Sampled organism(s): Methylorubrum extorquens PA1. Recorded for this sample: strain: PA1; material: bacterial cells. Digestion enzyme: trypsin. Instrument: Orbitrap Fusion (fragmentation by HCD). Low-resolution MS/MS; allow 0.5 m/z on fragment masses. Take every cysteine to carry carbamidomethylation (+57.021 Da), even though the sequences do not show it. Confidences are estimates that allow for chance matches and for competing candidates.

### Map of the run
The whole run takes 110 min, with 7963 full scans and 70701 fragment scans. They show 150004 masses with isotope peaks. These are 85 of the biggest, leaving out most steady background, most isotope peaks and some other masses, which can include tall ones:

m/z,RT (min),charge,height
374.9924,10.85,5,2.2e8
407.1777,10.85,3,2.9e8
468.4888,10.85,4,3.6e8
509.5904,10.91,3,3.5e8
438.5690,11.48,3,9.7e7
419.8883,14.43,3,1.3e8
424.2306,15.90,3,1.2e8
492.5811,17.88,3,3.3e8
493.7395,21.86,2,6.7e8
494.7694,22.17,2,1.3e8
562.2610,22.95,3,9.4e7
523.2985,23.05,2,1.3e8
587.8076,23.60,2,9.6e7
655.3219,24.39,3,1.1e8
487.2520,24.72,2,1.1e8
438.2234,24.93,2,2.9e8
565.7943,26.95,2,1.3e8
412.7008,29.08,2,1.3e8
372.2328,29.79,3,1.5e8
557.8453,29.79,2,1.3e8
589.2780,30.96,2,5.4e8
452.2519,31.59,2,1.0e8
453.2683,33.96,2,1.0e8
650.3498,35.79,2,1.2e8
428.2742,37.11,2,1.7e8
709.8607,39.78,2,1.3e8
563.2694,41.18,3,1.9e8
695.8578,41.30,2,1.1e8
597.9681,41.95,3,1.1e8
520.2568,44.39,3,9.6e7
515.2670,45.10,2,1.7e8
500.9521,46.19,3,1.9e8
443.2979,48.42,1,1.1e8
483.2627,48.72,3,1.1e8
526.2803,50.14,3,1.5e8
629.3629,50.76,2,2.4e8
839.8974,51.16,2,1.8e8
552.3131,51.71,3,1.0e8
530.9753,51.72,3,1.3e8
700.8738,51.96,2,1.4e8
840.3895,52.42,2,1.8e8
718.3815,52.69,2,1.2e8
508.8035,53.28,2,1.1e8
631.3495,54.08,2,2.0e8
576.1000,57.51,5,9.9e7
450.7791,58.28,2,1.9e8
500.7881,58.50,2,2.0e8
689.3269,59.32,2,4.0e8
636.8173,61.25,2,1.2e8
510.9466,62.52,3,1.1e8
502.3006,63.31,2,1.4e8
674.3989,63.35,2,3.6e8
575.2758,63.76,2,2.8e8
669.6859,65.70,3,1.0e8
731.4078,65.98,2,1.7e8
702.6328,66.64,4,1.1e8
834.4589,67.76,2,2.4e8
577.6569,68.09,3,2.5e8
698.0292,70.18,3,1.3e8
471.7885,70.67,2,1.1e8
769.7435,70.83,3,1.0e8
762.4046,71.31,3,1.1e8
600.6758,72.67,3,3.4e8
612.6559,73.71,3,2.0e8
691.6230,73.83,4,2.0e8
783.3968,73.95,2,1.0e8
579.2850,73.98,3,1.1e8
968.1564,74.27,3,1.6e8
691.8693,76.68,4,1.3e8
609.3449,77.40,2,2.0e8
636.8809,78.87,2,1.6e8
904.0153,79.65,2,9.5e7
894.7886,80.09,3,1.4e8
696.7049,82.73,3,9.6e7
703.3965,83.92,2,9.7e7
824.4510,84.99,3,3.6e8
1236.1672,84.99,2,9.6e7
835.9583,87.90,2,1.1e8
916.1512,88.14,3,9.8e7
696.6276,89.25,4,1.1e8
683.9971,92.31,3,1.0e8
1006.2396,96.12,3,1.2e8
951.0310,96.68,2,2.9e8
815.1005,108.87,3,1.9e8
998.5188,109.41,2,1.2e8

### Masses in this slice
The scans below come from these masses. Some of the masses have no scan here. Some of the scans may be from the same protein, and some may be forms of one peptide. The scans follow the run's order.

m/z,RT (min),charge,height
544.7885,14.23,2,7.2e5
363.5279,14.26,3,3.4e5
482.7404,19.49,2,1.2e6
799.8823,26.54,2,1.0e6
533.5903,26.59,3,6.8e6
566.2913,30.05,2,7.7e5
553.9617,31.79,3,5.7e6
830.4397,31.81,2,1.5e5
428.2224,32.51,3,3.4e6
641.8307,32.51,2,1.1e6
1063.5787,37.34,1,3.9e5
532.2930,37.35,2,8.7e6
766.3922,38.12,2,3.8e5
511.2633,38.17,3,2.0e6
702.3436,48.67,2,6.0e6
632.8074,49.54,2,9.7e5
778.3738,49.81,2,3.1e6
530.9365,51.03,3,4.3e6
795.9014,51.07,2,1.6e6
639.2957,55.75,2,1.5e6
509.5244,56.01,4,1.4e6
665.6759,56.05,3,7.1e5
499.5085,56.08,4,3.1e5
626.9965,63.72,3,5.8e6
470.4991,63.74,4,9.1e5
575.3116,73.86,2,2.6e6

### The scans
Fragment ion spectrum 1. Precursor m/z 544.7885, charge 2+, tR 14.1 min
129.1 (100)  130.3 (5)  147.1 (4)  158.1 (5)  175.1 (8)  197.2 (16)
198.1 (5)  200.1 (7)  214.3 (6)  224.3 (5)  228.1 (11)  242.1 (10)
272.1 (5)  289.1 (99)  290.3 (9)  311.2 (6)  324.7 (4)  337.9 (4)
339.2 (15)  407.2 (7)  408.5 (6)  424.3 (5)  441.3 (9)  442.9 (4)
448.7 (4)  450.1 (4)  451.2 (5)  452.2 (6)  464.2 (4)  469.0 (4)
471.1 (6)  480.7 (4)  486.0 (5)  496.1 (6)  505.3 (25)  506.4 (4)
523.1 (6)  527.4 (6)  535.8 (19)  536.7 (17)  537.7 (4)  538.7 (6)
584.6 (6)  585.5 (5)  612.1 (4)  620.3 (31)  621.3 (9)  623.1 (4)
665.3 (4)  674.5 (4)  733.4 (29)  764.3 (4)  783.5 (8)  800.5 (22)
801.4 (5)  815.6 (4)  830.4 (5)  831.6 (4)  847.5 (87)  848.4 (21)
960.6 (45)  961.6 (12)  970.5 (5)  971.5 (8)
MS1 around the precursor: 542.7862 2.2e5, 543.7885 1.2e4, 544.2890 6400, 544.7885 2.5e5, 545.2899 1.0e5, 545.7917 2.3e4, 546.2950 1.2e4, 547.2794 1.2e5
Plausible peptides:
1. KINIDTDNR (99%)
Explained peaks: {"175.1": "y1 +R", "289.1": "y2 +N", "505.3": "y4 +TD", "620.3": "y5 +D", "733.4": "y6 +I", "847.5": "y7 +N", "424.3": "y7^2", "960.6": "y8 +I", "480.7": "y8^2", "242.1": "b2 +KI", "800.5": "b7", "158.1": "y1-NH3", "272.1": "y2-NH3", "830.4": "y7-NH3", "224.3": "b2-H2O", "339.2": "b3-NH3", "783.5": "b7-NH3", "214.3": "a2", "535.8": "prec-H2O^2", "506.4": "y4 13C", "621.3": "y5 13C", "801.4": "b7 13C", "848.4": "y7 13C", "961.6": "y8 13C"}

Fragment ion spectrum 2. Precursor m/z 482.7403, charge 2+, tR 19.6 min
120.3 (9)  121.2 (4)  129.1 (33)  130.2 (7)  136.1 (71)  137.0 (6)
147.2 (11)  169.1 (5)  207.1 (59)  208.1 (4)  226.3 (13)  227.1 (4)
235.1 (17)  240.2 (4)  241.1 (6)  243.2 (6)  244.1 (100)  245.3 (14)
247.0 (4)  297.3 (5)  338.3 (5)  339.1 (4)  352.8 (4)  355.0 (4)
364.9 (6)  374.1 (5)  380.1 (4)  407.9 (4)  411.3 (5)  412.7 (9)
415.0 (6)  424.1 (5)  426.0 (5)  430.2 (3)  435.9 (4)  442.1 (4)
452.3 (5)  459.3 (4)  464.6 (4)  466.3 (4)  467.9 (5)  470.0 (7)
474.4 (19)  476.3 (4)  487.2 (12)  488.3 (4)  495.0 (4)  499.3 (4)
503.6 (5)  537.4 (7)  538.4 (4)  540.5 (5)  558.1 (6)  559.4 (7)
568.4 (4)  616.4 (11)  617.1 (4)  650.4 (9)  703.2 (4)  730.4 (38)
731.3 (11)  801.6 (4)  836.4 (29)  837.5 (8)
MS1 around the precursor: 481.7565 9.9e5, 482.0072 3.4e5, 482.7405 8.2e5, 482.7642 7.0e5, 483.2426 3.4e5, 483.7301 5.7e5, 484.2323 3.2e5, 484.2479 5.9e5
Plausible peptides:
1. YANGSLDPK (99%)
Explained peaks: {"147.2": "y1 +K", "244.1": "y2 +P", "616.4": "y6", "730.4": "y7 +N", "235.1": "b2 +YA", "129.1": "y1-H2O", "226.3": "y2-H2O", "207.1": "a2", "731.3": "y7 13C"}

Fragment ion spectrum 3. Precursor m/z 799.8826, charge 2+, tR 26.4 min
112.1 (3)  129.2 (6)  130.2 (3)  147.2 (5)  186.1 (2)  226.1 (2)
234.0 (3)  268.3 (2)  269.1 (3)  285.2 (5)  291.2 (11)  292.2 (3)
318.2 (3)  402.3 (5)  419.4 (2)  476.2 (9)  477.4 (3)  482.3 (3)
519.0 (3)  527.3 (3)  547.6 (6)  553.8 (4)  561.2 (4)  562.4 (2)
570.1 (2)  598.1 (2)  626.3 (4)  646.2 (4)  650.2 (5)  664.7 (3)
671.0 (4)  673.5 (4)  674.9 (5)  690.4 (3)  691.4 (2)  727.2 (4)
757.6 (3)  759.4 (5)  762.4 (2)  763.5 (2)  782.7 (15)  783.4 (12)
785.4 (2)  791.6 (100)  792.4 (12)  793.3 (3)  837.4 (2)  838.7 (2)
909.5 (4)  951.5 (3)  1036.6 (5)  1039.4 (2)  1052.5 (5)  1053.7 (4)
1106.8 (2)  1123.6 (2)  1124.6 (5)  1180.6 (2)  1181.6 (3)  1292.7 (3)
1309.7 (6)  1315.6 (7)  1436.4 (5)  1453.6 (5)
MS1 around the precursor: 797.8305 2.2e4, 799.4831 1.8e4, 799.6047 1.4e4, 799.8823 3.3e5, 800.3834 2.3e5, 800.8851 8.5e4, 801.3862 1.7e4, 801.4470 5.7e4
Plausible peptides:
1. QRFEEFNTAGQGSK (99%)
Explained peaks: {"147.2": "y1 +K", "291.2": "y3 +GS", "419.4": "y4 +Q", "476.2": "y5 +G", "762.4": "y8 +NTA", "909.5": "y9 +F", "285.2": "b2 +QR", "561.2": "b4 +FE", "690.4": "b5 +E", "837.4": "b6 +F", "951.5": "b7 +N", "1052.5": "b8 +T", "1123.6": "b9 +A", "1180.6": "b10 +G", "129.2": "y1-H2O", "402.3": "y4-NH3", "1453.6": "y13-NH3", "268.3": "b2-NH3", "477.4": "y5 13C", "1053.7": "b8 13C"}

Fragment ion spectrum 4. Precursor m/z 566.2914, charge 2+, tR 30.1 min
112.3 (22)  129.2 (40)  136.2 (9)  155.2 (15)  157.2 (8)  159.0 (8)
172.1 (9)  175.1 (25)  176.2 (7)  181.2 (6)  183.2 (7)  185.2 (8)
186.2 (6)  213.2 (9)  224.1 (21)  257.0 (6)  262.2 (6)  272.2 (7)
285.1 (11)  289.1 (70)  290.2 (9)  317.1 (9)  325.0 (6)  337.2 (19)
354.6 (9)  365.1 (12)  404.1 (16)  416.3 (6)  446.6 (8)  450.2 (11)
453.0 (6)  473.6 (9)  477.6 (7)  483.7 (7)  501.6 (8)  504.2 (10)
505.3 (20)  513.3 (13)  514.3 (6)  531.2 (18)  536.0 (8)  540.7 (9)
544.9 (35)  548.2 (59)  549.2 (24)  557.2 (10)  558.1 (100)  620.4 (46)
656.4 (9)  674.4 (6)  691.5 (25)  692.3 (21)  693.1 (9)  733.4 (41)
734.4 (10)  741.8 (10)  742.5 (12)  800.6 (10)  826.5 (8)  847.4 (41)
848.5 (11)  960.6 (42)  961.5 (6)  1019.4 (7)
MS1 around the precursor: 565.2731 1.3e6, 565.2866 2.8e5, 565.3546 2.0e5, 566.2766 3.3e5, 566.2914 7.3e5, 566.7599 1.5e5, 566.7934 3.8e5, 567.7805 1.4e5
Compared with scan 1, this peptide measures about 43.01 Da heavier. The peaks in common include that scan's y1, y2, y4, y5, y6, y7 and y8. Shifted by that mass: that scan's b2 to 285.1.
Plausible peptides:
1. (carb)-KINIDTDNR (75%)
2. K(carb)INIDTDNR (15%)
Explained peaks under the best match: {"175.1": "y1 +R", "289.1": "y2 +N", "404.1": "y3 +D", "505.3": "y4 +T", "620.4": "y5 +D", "733.4": "y6 +I", "847.4": "y7 +N", "960.6": "y8 +I", "172.1": "b1 +(carb)-K", "285.1": "b2 +I", "157.2": "y1-H2O", "272.2": "y2-NH3", "826.5": "b7-NH3", "557.2": "prec-H2O^2", "734.4": "y6 13C", "848.5": "y7 13C", "961.5": "y8 13C"}

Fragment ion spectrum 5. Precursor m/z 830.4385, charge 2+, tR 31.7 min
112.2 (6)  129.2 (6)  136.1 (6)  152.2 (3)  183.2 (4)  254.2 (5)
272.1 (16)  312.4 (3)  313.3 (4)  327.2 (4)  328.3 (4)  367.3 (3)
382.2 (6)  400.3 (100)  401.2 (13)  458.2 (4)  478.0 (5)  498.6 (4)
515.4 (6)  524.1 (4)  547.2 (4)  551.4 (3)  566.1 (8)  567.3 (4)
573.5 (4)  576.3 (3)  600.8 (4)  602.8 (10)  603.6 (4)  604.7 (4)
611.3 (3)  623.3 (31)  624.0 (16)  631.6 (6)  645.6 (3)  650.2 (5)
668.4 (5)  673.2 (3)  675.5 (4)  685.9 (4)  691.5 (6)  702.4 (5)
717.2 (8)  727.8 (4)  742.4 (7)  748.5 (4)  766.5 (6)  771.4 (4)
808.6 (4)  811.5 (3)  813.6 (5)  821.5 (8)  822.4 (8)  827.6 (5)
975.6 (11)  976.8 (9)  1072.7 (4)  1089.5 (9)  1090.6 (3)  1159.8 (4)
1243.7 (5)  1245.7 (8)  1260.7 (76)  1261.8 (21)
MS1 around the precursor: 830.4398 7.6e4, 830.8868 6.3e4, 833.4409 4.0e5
Plausible peptides:
1. KVLTENPSEFDPRK (90%)
Explained peaks: {"400.3": "y3 +PRK", "515.4": "y4 +D", "975.6": "y8", "1089.5": "y9 +N", "717.2": "y12^2 +LTE", "766.5": "y13^2 +V", "1260.7": "b11", "129.2": "y1-H2O", "382.2": "y3-H2O", "668.4": "b6-NH3", "1243.7": "b11-NH3", "313.3": "a3", "822.4": "prec-NH3^2", "401.2": "y3 13C", "1090.6": "y9 13C", "1261.8": "b11 13C"}

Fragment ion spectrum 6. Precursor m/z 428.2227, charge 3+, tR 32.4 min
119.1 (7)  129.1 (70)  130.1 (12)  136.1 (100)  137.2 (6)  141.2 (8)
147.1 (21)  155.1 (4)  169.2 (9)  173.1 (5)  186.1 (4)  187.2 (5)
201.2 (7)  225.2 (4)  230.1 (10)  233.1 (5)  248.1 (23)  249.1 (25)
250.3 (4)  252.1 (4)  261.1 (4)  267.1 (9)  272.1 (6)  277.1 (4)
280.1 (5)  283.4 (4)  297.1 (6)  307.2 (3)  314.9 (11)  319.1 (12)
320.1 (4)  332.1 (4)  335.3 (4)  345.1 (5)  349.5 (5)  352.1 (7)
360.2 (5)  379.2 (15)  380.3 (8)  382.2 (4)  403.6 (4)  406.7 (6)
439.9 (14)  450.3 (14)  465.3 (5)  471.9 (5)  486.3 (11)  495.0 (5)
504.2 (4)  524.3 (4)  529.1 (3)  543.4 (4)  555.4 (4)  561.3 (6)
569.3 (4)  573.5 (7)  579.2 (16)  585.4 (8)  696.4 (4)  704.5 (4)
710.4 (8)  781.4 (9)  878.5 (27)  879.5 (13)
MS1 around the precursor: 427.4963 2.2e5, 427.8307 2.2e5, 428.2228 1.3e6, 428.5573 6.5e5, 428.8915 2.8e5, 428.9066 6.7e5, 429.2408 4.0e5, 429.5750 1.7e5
Plausible peptides:
1. YLKPAMEAMTK (99%)
Explained peaks: {"147.1": "y1 +K", "248.1": "y2 +T", "379.2": "y3 +M", "450.3": "y4 +A", "579.2": "y5 +E", "710.4": "y6 +M", "781.4": "y7 +A", "878.5": "y8 +P", "439.9": "y8^2", "277.1": "b2 +YL", "573.5": "b5 +KPA", "704.5": "b6 +M", "129.1": "y1-H2O", "230.1": "y2-H2O", "561.3": "y5-H2O", "555.4": "b5-H2O", "249.1": "a2", "136.1": "imm(Y)", "879.5": "y8 13C"}

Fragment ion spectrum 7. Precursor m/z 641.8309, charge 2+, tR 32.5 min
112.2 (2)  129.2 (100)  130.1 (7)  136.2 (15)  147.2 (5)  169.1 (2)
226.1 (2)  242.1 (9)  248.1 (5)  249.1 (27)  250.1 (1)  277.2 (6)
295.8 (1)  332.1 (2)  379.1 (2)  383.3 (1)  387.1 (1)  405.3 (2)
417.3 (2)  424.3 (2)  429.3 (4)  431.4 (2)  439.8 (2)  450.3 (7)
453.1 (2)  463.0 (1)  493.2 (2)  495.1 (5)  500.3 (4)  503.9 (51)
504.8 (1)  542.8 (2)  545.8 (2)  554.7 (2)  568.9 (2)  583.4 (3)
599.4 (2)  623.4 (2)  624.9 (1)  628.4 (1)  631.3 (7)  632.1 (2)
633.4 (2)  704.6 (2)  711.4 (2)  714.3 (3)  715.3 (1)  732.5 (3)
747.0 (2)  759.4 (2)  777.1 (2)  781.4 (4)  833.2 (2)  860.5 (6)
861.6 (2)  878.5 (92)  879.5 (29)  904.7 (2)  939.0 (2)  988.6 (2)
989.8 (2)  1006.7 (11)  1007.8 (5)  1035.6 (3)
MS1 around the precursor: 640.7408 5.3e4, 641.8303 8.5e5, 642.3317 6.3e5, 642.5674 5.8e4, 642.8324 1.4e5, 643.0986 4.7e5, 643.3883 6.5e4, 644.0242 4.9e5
Same neutral mass as scan 6, in a different charge state and at about the same time. The peaks in common include scan 6's b2, b6, y1, y2, y3, y4, y7 and y8.
Plausible peptides:
1. YLKPAMEAMTK (99%)
Explained peaks: {"147.2": "y1 +K", "248.1": "y2 +T", "379.1": "y3 +M", "450.3": "y4 +A", "781.4": "y7 +AME", "878.5": "y8 +P", "1006.7": "y9 +K", "503.9": "y9^2", "277.2": "b2 +YL", "405.3": "b3 +K", "704.6": "b6 +PAM", "904.7": "b8 +EA", "1035.6": "b9 +M", "129.2": "y1-H2O", "860.5": "y8-H2O", "988.6": "y9-H2O", "249.1": "a2", "861.6": "y8-H2O 13C", "879.5": "y8 13C", "989.8": "y9-H2O 13C", "1007.8": "y9 13C"}

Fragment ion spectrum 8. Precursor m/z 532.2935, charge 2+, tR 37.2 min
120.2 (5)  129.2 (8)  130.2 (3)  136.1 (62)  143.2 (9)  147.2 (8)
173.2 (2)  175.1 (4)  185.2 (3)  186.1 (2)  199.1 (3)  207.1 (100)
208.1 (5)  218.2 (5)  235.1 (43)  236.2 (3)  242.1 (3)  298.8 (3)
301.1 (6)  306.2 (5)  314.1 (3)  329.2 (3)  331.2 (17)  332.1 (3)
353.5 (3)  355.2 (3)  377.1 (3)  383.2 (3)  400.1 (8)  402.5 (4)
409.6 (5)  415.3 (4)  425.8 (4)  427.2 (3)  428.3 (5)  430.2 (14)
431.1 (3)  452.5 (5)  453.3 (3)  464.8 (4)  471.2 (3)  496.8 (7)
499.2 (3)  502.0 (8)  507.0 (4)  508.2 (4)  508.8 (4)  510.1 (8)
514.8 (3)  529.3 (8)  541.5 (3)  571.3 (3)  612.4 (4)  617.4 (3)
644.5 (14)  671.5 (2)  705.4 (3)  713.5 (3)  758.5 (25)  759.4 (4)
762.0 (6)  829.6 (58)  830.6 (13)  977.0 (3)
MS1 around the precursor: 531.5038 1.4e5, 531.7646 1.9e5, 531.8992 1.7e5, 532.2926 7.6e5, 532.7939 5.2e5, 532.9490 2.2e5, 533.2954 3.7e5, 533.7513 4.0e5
Plausible peptides:
1. AYANDVVLAK (99%)
Explained peaks: {"147.2": "y1 +K", "218.2": "y2 +A", "331.2": "y3 +L", "430.2": "y4 +V", "529.3": "y5 +V", "644.5": "y6 +D", "758.5": "y7 +N", "829.6": "y8 +A", "235.1": "b2 +AY", "306.2": "b3 +A", "129.2": "y1-H2O", "617.4": "b6-NH3", "207.1": "a2", "136.1": "imm(Y)", "431.1": "y4 13C", "759.4": "y7 13C", "830.6": "y8 13C"}

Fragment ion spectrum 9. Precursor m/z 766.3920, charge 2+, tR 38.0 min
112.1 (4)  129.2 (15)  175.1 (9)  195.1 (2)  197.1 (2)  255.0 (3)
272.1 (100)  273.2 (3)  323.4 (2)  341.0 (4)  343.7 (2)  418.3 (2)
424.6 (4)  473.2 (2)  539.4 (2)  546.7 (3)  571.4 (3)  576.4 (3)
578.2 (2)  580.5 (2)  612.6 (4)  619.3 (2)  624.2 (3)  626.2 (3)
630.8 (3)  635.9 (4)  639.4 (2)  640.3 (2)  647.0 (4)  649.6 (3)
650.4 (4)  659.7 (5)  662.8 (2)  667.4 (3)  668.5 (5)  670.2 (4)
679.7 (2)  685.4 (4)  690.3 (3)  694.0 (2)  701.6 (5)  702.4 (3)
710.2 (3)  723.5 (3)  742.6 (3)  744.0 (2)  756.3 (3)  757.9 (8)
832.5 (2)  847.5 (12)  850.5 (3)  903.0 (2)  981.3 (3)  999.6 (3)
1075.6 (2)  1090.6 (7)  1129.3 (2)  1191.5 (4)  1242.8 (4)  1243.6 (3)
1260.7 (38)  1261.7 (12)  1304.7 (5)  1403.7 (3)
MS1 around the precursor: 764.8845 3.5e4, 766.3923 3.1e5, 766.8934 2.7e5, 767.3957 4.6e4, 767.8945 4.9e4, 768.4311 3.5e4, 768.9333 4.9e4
Compared with scan 5, the neutral mass is about 128.09 Da lighter. Shared peaks include that scan's b11. Moved by the same mass: scan 5's y3 to 272.1 (y2 here), y8 to 847.5 (y7 here).
Plausible peptides:
1. KVLTENPSEFDPR (99%)
Explained peaks: {"175.1": "y1 +R", "272.1": "y2 +P", "847.5": "y7", "1090.6": "y9 +EN", "1191.5": "y10 +T", "1304.7": "y11 +L", "1403.7": "y12 +V", "571.4": "b5", "685.4": "b6 +N", "1260.7": "b11", "667.4": "b6-H2O", "668.5": "b6-NH3", "1261.7": "b11 13C"}

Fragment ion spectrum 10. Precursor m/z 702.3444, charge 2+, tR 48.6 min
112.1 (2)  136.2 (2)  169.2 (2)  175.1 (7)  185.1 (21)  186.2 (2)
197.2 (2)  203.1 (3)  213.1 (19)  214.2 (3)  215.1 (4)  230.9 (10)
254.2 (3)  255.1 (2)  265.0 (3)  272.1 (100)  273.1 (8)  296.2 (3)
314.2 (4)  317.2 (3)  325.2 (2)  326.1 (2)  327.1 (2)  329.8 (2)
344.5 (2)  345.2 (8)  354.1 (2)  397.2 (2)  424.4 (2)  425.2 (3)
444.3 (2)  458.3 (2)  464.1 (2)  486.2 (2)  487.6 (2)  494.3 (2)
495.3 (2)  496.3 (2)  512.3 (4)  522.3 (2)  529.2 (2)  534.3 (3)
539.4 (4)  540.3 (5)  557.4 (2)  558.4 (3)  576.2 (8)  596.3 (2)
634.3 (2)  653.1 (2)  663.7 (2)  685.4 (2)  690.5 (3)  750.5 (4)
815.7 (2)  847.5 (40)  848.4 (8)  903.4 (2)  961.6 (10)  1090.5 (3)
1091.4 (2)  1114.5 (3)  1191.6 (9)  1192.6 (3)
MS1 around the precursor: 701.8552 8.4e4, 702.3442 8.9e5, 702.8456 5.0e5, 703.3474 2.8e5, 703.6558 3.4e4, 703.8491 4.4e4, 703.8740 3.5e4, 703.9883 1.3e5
Compared with scan 9, this peptide measures about 128.10 Da lighter. The peaks in common include that scan's y1, y2, y7, y9 and y10. Shifted by that mass: that scan's b6 to 557.4 (b5 here).
Plausible peptides:
1. VLTENPSEFDPR (99%)
Explained peaks: {"175.1": "y1 +R", "272.1": "y2 +P", "534.3": "y4 +FD", "847.5": "y7 +PSE", "961.6": "y8 +N", "1090.5": "y9 +E", "1191.6": "y10 +T", "596.3": "y10^2", "213.1": "b2 +VL", "314.2": "b3 +T", "557.4": "b5 +EN", "254.2": "y2-H2O", "296.2": "b3-H2O", "425.2": "b4-H2O", "539.4": "b5-H2O", "540.3": "b5-NH3", "1114.5": "b10-H2O", "185.1": "a2", "848.4": "y7 13C", "1091.4": "y9 13C", "1192.6": "y10 13C"}

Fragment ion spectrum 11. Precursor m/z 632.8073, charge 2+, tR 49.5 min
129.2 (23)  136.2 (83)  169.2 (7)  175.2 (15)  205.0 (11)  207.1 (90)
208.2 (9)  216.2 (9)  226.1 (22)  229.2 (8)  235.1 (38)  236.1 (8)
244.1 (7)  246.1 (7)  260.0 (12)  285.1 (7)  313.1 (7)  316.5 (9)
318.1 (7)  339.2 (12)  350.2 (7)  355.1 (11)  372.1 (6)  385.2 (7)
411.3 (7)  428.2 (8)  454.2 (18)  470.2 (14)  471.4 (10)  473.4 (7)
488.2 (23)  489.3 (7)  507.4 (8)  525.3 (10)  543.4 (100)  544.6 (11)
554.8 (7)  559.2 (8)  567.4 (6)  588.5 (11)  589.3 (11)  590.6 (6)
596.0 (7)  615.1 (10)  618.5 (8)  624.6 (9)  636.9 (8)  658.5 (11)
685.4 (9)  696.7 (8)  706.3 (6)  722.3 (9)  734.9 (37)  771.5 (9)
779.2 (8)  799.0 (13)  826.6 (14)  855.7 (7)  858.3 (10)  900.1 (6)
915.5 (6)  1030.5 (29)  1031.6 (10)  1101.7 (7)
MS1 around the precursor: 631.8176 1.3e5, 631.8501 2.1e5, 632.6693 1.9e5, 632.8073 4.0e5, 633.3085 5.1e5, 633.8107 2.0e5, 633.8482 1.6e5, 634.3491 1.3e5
Plausible peptides:
1. YAN(deam)GSLDPKIDA (99%)
Explained peaks: {"205.0": "y2 +DA", "318.1": "y3 +I", "543.4": "y5 +PK", "771.5": "y7 +LD", "915.5": "y9 +GS", "1030.5": "y10 +N(deam)", "1101.7": "y11 +A", "235.1": "b2 +YA", "350.2": "b3 +N(deam)", "722.3": "b7", "588.5": "b11^2", "428.2": "y4-H2O", "525.3": "y5-H2O", "589.3": "b6-H2O", "207.1": "a2", "1031.6": "y10 13C"}

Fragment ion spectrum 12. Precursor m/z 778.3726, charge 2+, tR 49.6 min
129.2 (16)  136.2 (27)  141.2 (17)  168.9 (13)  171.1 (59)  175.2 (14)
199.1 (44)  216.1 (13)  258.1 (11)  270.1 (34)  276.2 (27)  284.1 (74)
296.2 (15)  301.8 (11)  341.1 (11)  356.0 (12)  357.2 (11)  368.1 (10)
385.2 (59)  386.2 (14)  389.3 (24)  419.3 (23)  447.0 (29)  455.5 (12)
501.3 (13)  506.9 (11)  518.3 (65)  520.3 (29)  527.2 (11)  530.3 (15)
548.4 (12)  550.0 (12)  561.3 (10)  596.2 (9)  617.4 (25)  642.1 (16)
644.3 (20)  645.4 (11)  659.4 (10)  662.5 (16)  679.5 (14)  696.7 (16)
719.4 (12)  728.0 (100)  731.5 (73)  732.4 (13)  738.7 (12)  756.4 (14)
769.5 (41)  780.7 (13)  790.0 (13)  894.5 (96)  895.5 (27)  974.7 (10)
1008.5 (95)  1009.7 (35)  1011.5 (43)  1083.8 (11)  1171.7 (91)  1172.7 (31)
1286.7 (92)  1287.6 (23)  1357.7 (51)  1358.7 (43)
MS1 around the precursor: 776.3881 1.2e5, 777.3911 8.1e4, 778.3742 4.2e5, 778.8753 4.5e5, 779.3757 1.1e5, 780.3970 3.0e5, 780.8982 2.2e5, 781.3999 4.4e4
Plausible peptides:
1. TPADYNYNVEITR (99%)
Explained peaks: {"175.2": "y1 +R", "276.2": "y2 +T", "389.3": "y3 +I", "518.3": "y4 +E", "617.4": "y5 +V", "731.5": "y6 +N", "894.5": "y7 +Y", "1008.5": "y8 +N", "1171.7": "y9 +Y", "1286.7": "y10 +D", "1357.7": "y11 +A", "679.5": "y11^2", "728.0": "y12^2 +P", "199.1": "b2 +TP", "270.1": "b3 +A", "385.2": "b4 +D", "258.1": "y2-H2O", "501.3": "y4-NH3", "530.3": "b5-H2O", "644.3": "b6-H2O", "171.1": "a2", "357.2": "a4", "520.3": "a5", "769.5": "prec-H2O^2", "136.2": "imm(Y)", "386.2": "b4 13C", "645.4": "b6-H2O 13C", "732.4": "y6 13C", "895.5": "y7 13C", "1009.7": "y8 13C", "1172.7": "y9 13C", "1287.6": "y10 13C", "1358.7": "y11 13C"}

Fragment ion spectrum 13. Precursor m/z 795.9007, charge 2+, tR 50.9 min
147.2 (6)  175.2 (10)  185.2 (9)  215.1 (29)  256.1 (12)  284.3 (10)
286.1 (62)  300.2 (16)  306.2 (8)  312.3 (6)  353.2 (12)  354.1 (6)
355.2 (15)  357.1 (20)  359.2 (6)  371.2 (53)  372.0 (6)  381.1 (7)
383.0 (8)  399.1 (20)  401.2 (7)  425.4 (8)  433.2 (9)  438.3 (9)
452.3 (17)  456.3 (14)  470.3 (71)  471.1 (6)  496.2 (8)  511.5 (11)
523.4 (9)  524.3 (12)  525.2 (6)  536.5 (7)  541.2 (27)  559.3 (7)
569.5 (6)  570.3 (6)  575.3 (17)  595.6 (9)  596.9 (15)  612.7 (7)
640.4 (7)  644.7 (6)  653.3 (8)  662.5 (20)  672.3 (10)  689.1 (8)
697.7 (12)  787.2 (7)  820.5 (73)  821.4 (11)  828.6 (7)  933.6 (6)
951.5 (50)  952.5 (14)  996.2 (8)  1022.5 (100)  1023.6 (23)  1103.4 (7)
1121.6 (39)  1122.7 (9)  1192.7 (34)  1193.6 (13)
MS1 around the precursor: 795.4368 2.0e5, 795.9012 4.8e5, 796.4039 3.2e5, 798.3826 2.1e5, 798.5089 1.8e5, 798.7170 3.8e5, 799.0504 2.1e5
Plausible peptides:
1. VDALAVAMGTSHGAYK (99%)
Explained peaks: {"147.2": "y1 +K", "438.3": "y4 +GAY", "575.3": "y5 +H", "662.5": "y6 +S", "820.5": "y8 +GT", "951.5": "y9 +M", "1022.5": "y10 +A", "1121.6": "y11 +V", "1192.7": "y12 +A", "653.3": "y13^2 +L", "689.1": "y14^2 +A", "215.1": "b2 +VD", "286.1": "b3 +A", "399.1": "b4 +L", "470.3": "b5 +A", "569.5": "b6 +V", "640.4": "b7 +A", "828.6": "b9 +MG", "933.6": "y9-H2O", "452.3": "b5-H2O", "371.2": "a4", "596.9": "y12^2 or b13-H2O^2", "471.1": "b5 13C", "821.4": "y8 13C", "952.5": "y9 13C", "1023.6": "y10 13C", "1122.7": "y11 13C", "1193.6": "y12 13C"}

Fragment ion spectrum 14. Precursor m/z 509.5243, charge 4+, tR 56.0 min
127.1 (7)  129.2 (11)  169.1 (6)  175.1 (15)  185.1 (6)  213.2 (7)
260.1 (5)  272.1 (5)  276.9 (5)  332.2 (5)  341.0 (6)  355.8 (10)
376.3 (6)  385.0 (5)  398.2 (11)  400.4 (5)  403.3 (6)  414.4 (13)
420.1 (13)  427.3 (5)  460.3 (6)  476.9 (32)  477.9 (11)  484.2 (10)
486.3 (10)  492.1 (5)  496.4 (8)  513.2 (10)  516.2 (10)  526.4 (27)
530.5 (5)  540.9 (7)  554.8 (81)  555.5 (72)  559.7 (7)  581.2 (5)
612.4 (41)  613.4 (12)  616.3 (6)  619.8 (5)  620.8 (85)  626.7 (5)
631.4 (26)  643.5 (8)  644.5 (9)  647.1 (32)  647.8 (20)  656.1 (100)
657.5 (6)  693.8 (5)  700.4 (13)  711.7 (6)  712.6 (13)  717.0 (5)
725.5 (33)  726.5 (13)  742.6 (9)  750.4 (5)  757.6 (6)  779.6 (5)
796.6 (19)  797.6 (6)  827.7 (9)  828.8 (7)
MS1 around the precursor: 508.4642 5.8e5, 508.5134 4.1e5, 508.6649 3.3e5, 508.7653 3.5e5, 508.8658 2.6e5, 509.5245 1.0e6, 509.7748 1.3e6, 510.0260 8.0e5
Plausible peptides:
1. KPDGDVLAMGVIEEIHRR (99%)
Explained peaks: {"175.1": "y1 +R", "355.8": "y5^2", "476.9": "y7^2 +IE", "526.4": "y8^2 +V", "554.8": "y9^2 +G", "620.8": "y10^2 +M", "656.1": "y11^2 +A", "712.6": "y12^2 +L", "398.2": "b4", "513.2": "b5 +D", "612.4": "b6 +V", "725.5": "b7 +L", "796.6": "b8 +A", "647.1": "y11-H2O^2", "613.4": "b6 13C", "726.5": "b7 13C", "797.6": "b8 13C"}

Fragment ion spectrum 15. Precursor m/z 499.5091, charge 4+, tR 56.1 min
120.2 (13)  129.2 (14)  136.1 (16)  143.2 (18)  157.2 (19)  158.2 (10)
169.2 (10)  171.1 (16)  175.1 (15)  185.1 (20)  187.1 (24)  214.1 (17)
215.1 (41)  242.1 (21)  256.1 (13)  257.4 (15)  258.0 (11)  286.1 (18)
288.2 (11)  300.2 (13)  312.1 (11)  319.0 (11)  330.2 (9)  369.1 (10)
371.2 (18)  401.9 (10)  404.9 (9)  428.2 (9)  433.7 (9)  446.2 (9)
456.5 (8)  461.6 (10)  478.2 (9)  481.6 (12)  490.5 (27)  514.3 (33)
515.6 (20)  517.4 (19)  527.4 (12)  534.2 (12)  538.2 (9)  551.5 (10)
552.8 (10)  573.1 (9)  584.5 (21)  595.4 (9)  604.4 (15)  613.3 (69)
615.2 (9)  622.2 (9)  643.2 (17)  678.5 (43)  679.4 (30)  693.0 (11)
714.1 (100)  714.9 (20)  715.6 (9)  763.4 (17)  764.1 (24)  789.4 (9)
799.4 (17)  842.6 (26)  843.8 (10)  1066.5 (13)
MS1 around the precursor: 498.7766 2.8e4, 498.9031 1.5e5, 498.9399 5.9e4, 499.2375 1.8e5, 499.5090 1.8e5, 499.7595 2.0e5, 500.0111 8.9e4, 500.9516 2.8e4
Against scan 13, the neutral mass is about 404.22 Da heavier. Shared peaks include that scan's b2 and b3. Moved by the same mass: that scan's y4 to 842.6 (y7 here), y6 to 1066.5 (y9 here).
Plausible peptides:
1. VDALAVAMGTSHGAYKFTR (99%)
Explained peaks: {"175.1": "y1 +R", "842.6": "y7", "490.5": "y8^2 +H", "1066.5": "y9 +S", "584.5": "y10^2 +T", "613.3": "y11^2 +G", "678.5": "y12^2 +M", "763.4": "y14^2 +VA", "799.4": "y15^2 +A", "215.1": "b2 +VD", "286.1": "b3 +A", "157.2": "y1-H2O", "187.1": "a2", "258.0": "a3 or y2-H2O", "120.2": "imm(F)", "136.1": "imm(Y)", "843.8": "y7 13C"}

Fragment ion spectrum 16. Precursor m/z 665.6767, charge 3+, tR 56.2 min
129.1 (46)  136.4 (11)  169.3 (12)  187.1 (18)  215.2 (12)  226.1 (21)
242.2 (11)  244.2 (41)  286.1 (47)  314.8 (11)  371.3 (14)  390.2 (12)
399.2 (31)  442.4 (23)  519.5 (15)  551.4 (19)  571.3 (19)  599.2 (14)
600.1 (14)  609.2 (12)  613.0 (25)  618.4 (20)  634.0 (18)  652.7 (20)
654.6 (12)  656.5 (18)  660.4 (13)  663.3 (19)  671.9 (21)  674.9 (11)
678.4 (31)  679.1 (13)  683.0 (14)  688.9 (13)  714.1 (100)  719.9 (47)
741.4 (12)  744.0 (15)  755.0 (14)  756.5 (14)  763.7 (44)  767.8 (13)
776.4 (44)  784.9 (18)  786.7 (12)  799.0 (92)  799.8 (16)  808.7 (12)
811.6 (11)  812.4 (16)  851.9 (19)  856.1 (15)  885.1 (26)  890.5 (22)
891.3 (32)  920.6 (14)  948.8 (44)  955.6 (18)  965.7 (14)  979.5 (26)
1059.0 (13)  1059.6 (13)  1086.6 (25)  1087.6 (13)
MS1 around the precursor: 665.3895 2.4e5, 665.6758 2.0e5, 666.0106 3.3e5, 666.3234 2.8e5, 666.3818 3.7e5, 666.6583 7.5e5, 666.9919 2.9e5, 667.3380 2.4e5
Same neutral mass as scan 15, at another charge and at about the same time. The peaks in common include scan 15's b2, b3, y11^2, y12^2, y14^2 and y15^2.
Plausible peptides:
1. VDALAVAMGTSHGAYKFTR (99%)
Explained peaks: {"551.4": "y4", "979.5": "y8", "613.0": "y11^2 +GTS", "678.4": "y12^2 +M", "763.7": "y14^2 +VA", "799.0": "y15^2 +A", "891.3": "y17^2 +AL", "948.8": "y18^2 +D", "215.2": "b2 +VD", "286.1": "b3 +A", "399.2": "b4 +L", "187.1": "a2"}

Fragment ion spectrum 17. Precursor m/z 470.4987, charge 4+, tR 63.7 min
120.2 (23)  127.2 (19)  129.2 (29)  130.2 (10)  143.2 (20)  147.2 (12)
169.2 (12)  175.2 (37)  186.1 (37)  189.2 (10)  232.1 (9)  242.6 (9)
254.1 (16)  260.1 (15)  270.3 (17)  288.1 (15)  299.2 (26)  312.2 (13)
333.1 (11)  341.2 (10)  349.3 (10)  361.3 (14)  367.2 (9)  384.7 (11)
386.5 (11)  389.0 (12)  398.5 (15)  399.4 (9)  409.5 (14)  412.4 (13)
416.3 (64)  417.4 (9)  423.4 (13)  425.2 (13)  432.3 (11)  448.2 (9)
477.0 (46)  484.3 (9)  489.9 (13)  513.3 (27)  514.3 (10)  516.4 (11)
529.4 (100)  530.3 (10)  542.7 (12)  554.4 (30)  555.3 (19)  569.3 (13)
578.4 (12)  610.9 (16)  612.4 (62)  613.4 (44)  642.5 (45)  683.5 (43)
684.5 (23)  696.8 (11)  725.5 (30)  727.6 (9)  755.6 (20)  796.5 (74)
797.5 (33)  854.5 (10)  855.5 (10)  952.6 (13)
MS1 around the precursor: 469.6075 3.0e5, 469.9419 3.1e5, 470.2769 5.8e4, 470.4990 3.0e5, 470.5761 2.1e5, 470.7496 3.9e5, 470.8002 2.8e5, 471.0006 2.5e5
Relative to scan 14, this peptide measures about 156.10 Da lighter. Recurring here: scan 14's b5, b6, b7 and y1. Shifted by that mass, divided by the ion's charge: scan 14's y9^2 to 477.0 (y8^2 here).
Plausible peptides:
1. KPDGDVLAMGVIEEIHR (99%)
Explained peaks: {"175.2": "y1 +R", "312.2": "y2 +H", "425.2": "y3 +I", "554.4": "y4 +E", "683.5": "y5 +E", "952.6": "y8 +GVI", "477.0": "y8^2", "341.2": "b3 +KPD", "513.3": "b5 +GD", "612.4": "b6 +V", "725.5": "b7 +L", "542.7": "y9^2 or b11^2", "796.5": "y6 or b8", "514.3": "b5 13C", "684.5": "y5 13C"}

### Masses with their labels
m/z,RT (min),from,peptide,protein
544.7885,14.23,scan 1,KINIDTDNR,fba
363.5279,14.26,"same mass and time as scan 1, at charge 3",KINIDTDNR,fba
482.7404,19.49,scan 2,YANGSLDPK,fba
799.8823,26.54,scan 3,QRFEEFNTAGQGSK,fba
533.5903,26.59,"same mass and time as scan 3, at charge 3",QRFEEFNTAGQGSK,fba
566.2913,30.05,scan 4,(carb)-KINIDTDNR (site uncertain),fba
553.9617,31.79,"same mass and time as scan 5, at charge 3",KVLTENPSEFDPRK,fba
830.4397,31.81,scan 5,KVLTENPSEFDPRK,fba
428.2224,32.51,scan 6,YLKPAMEAMTK,fba
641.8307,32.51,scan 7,YLKPAMEAMTK,fba
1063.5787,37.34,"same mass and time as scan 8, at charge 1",AYANDVVLAK,fba
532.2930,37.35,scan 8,AYANDVVLAK,fba
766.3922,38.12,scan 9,KVLTENPSEFDPR,fba
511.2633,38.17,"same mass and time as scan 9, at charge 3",KVLTENPSEFDPR,fba
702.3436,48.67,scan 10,VLTENPSEFDPR,fba
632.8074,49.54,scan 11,YAN(deam)GSLDPKIDA,fba
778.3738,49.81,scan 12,TPADYNYNVEITR,fba
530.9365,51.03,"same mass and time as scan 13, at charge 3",VDALAVAMGTSHGAYK,fba
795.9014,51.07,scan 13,VDALAVAMGTSHGAYK,fba
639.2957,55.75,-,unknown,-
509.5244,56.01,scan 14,KPDGDVLAMGVIEEIHRR,fba
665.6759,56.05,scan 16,VDALAVAMGTSHGAYKFTR,fba
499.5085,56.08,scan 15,VDALAVAMGTSHGAYKFTR,fba
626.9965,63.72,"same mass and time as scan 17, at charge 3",KPDGDVLAMGVIEEIHR,fba
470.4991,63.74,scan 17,KPDGDVLAMGVIEEIHR,fba
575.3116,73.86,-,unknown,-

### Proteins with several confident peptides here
- Scans 1, 2, 3, 4, 5, 6, 7, 8, 9, 10, 11, 12, 13, 14, 15, 16 and 17: 14 peptides of Fructose-1,6-bisphosphate aldolase (fba, A0A1S1NYK5, Methylorubrum extorquens). These scans cover residues 55-64, 114-126, 187-223, 273-281, 290-314, 318-331 and 344-355 of its 355 residues.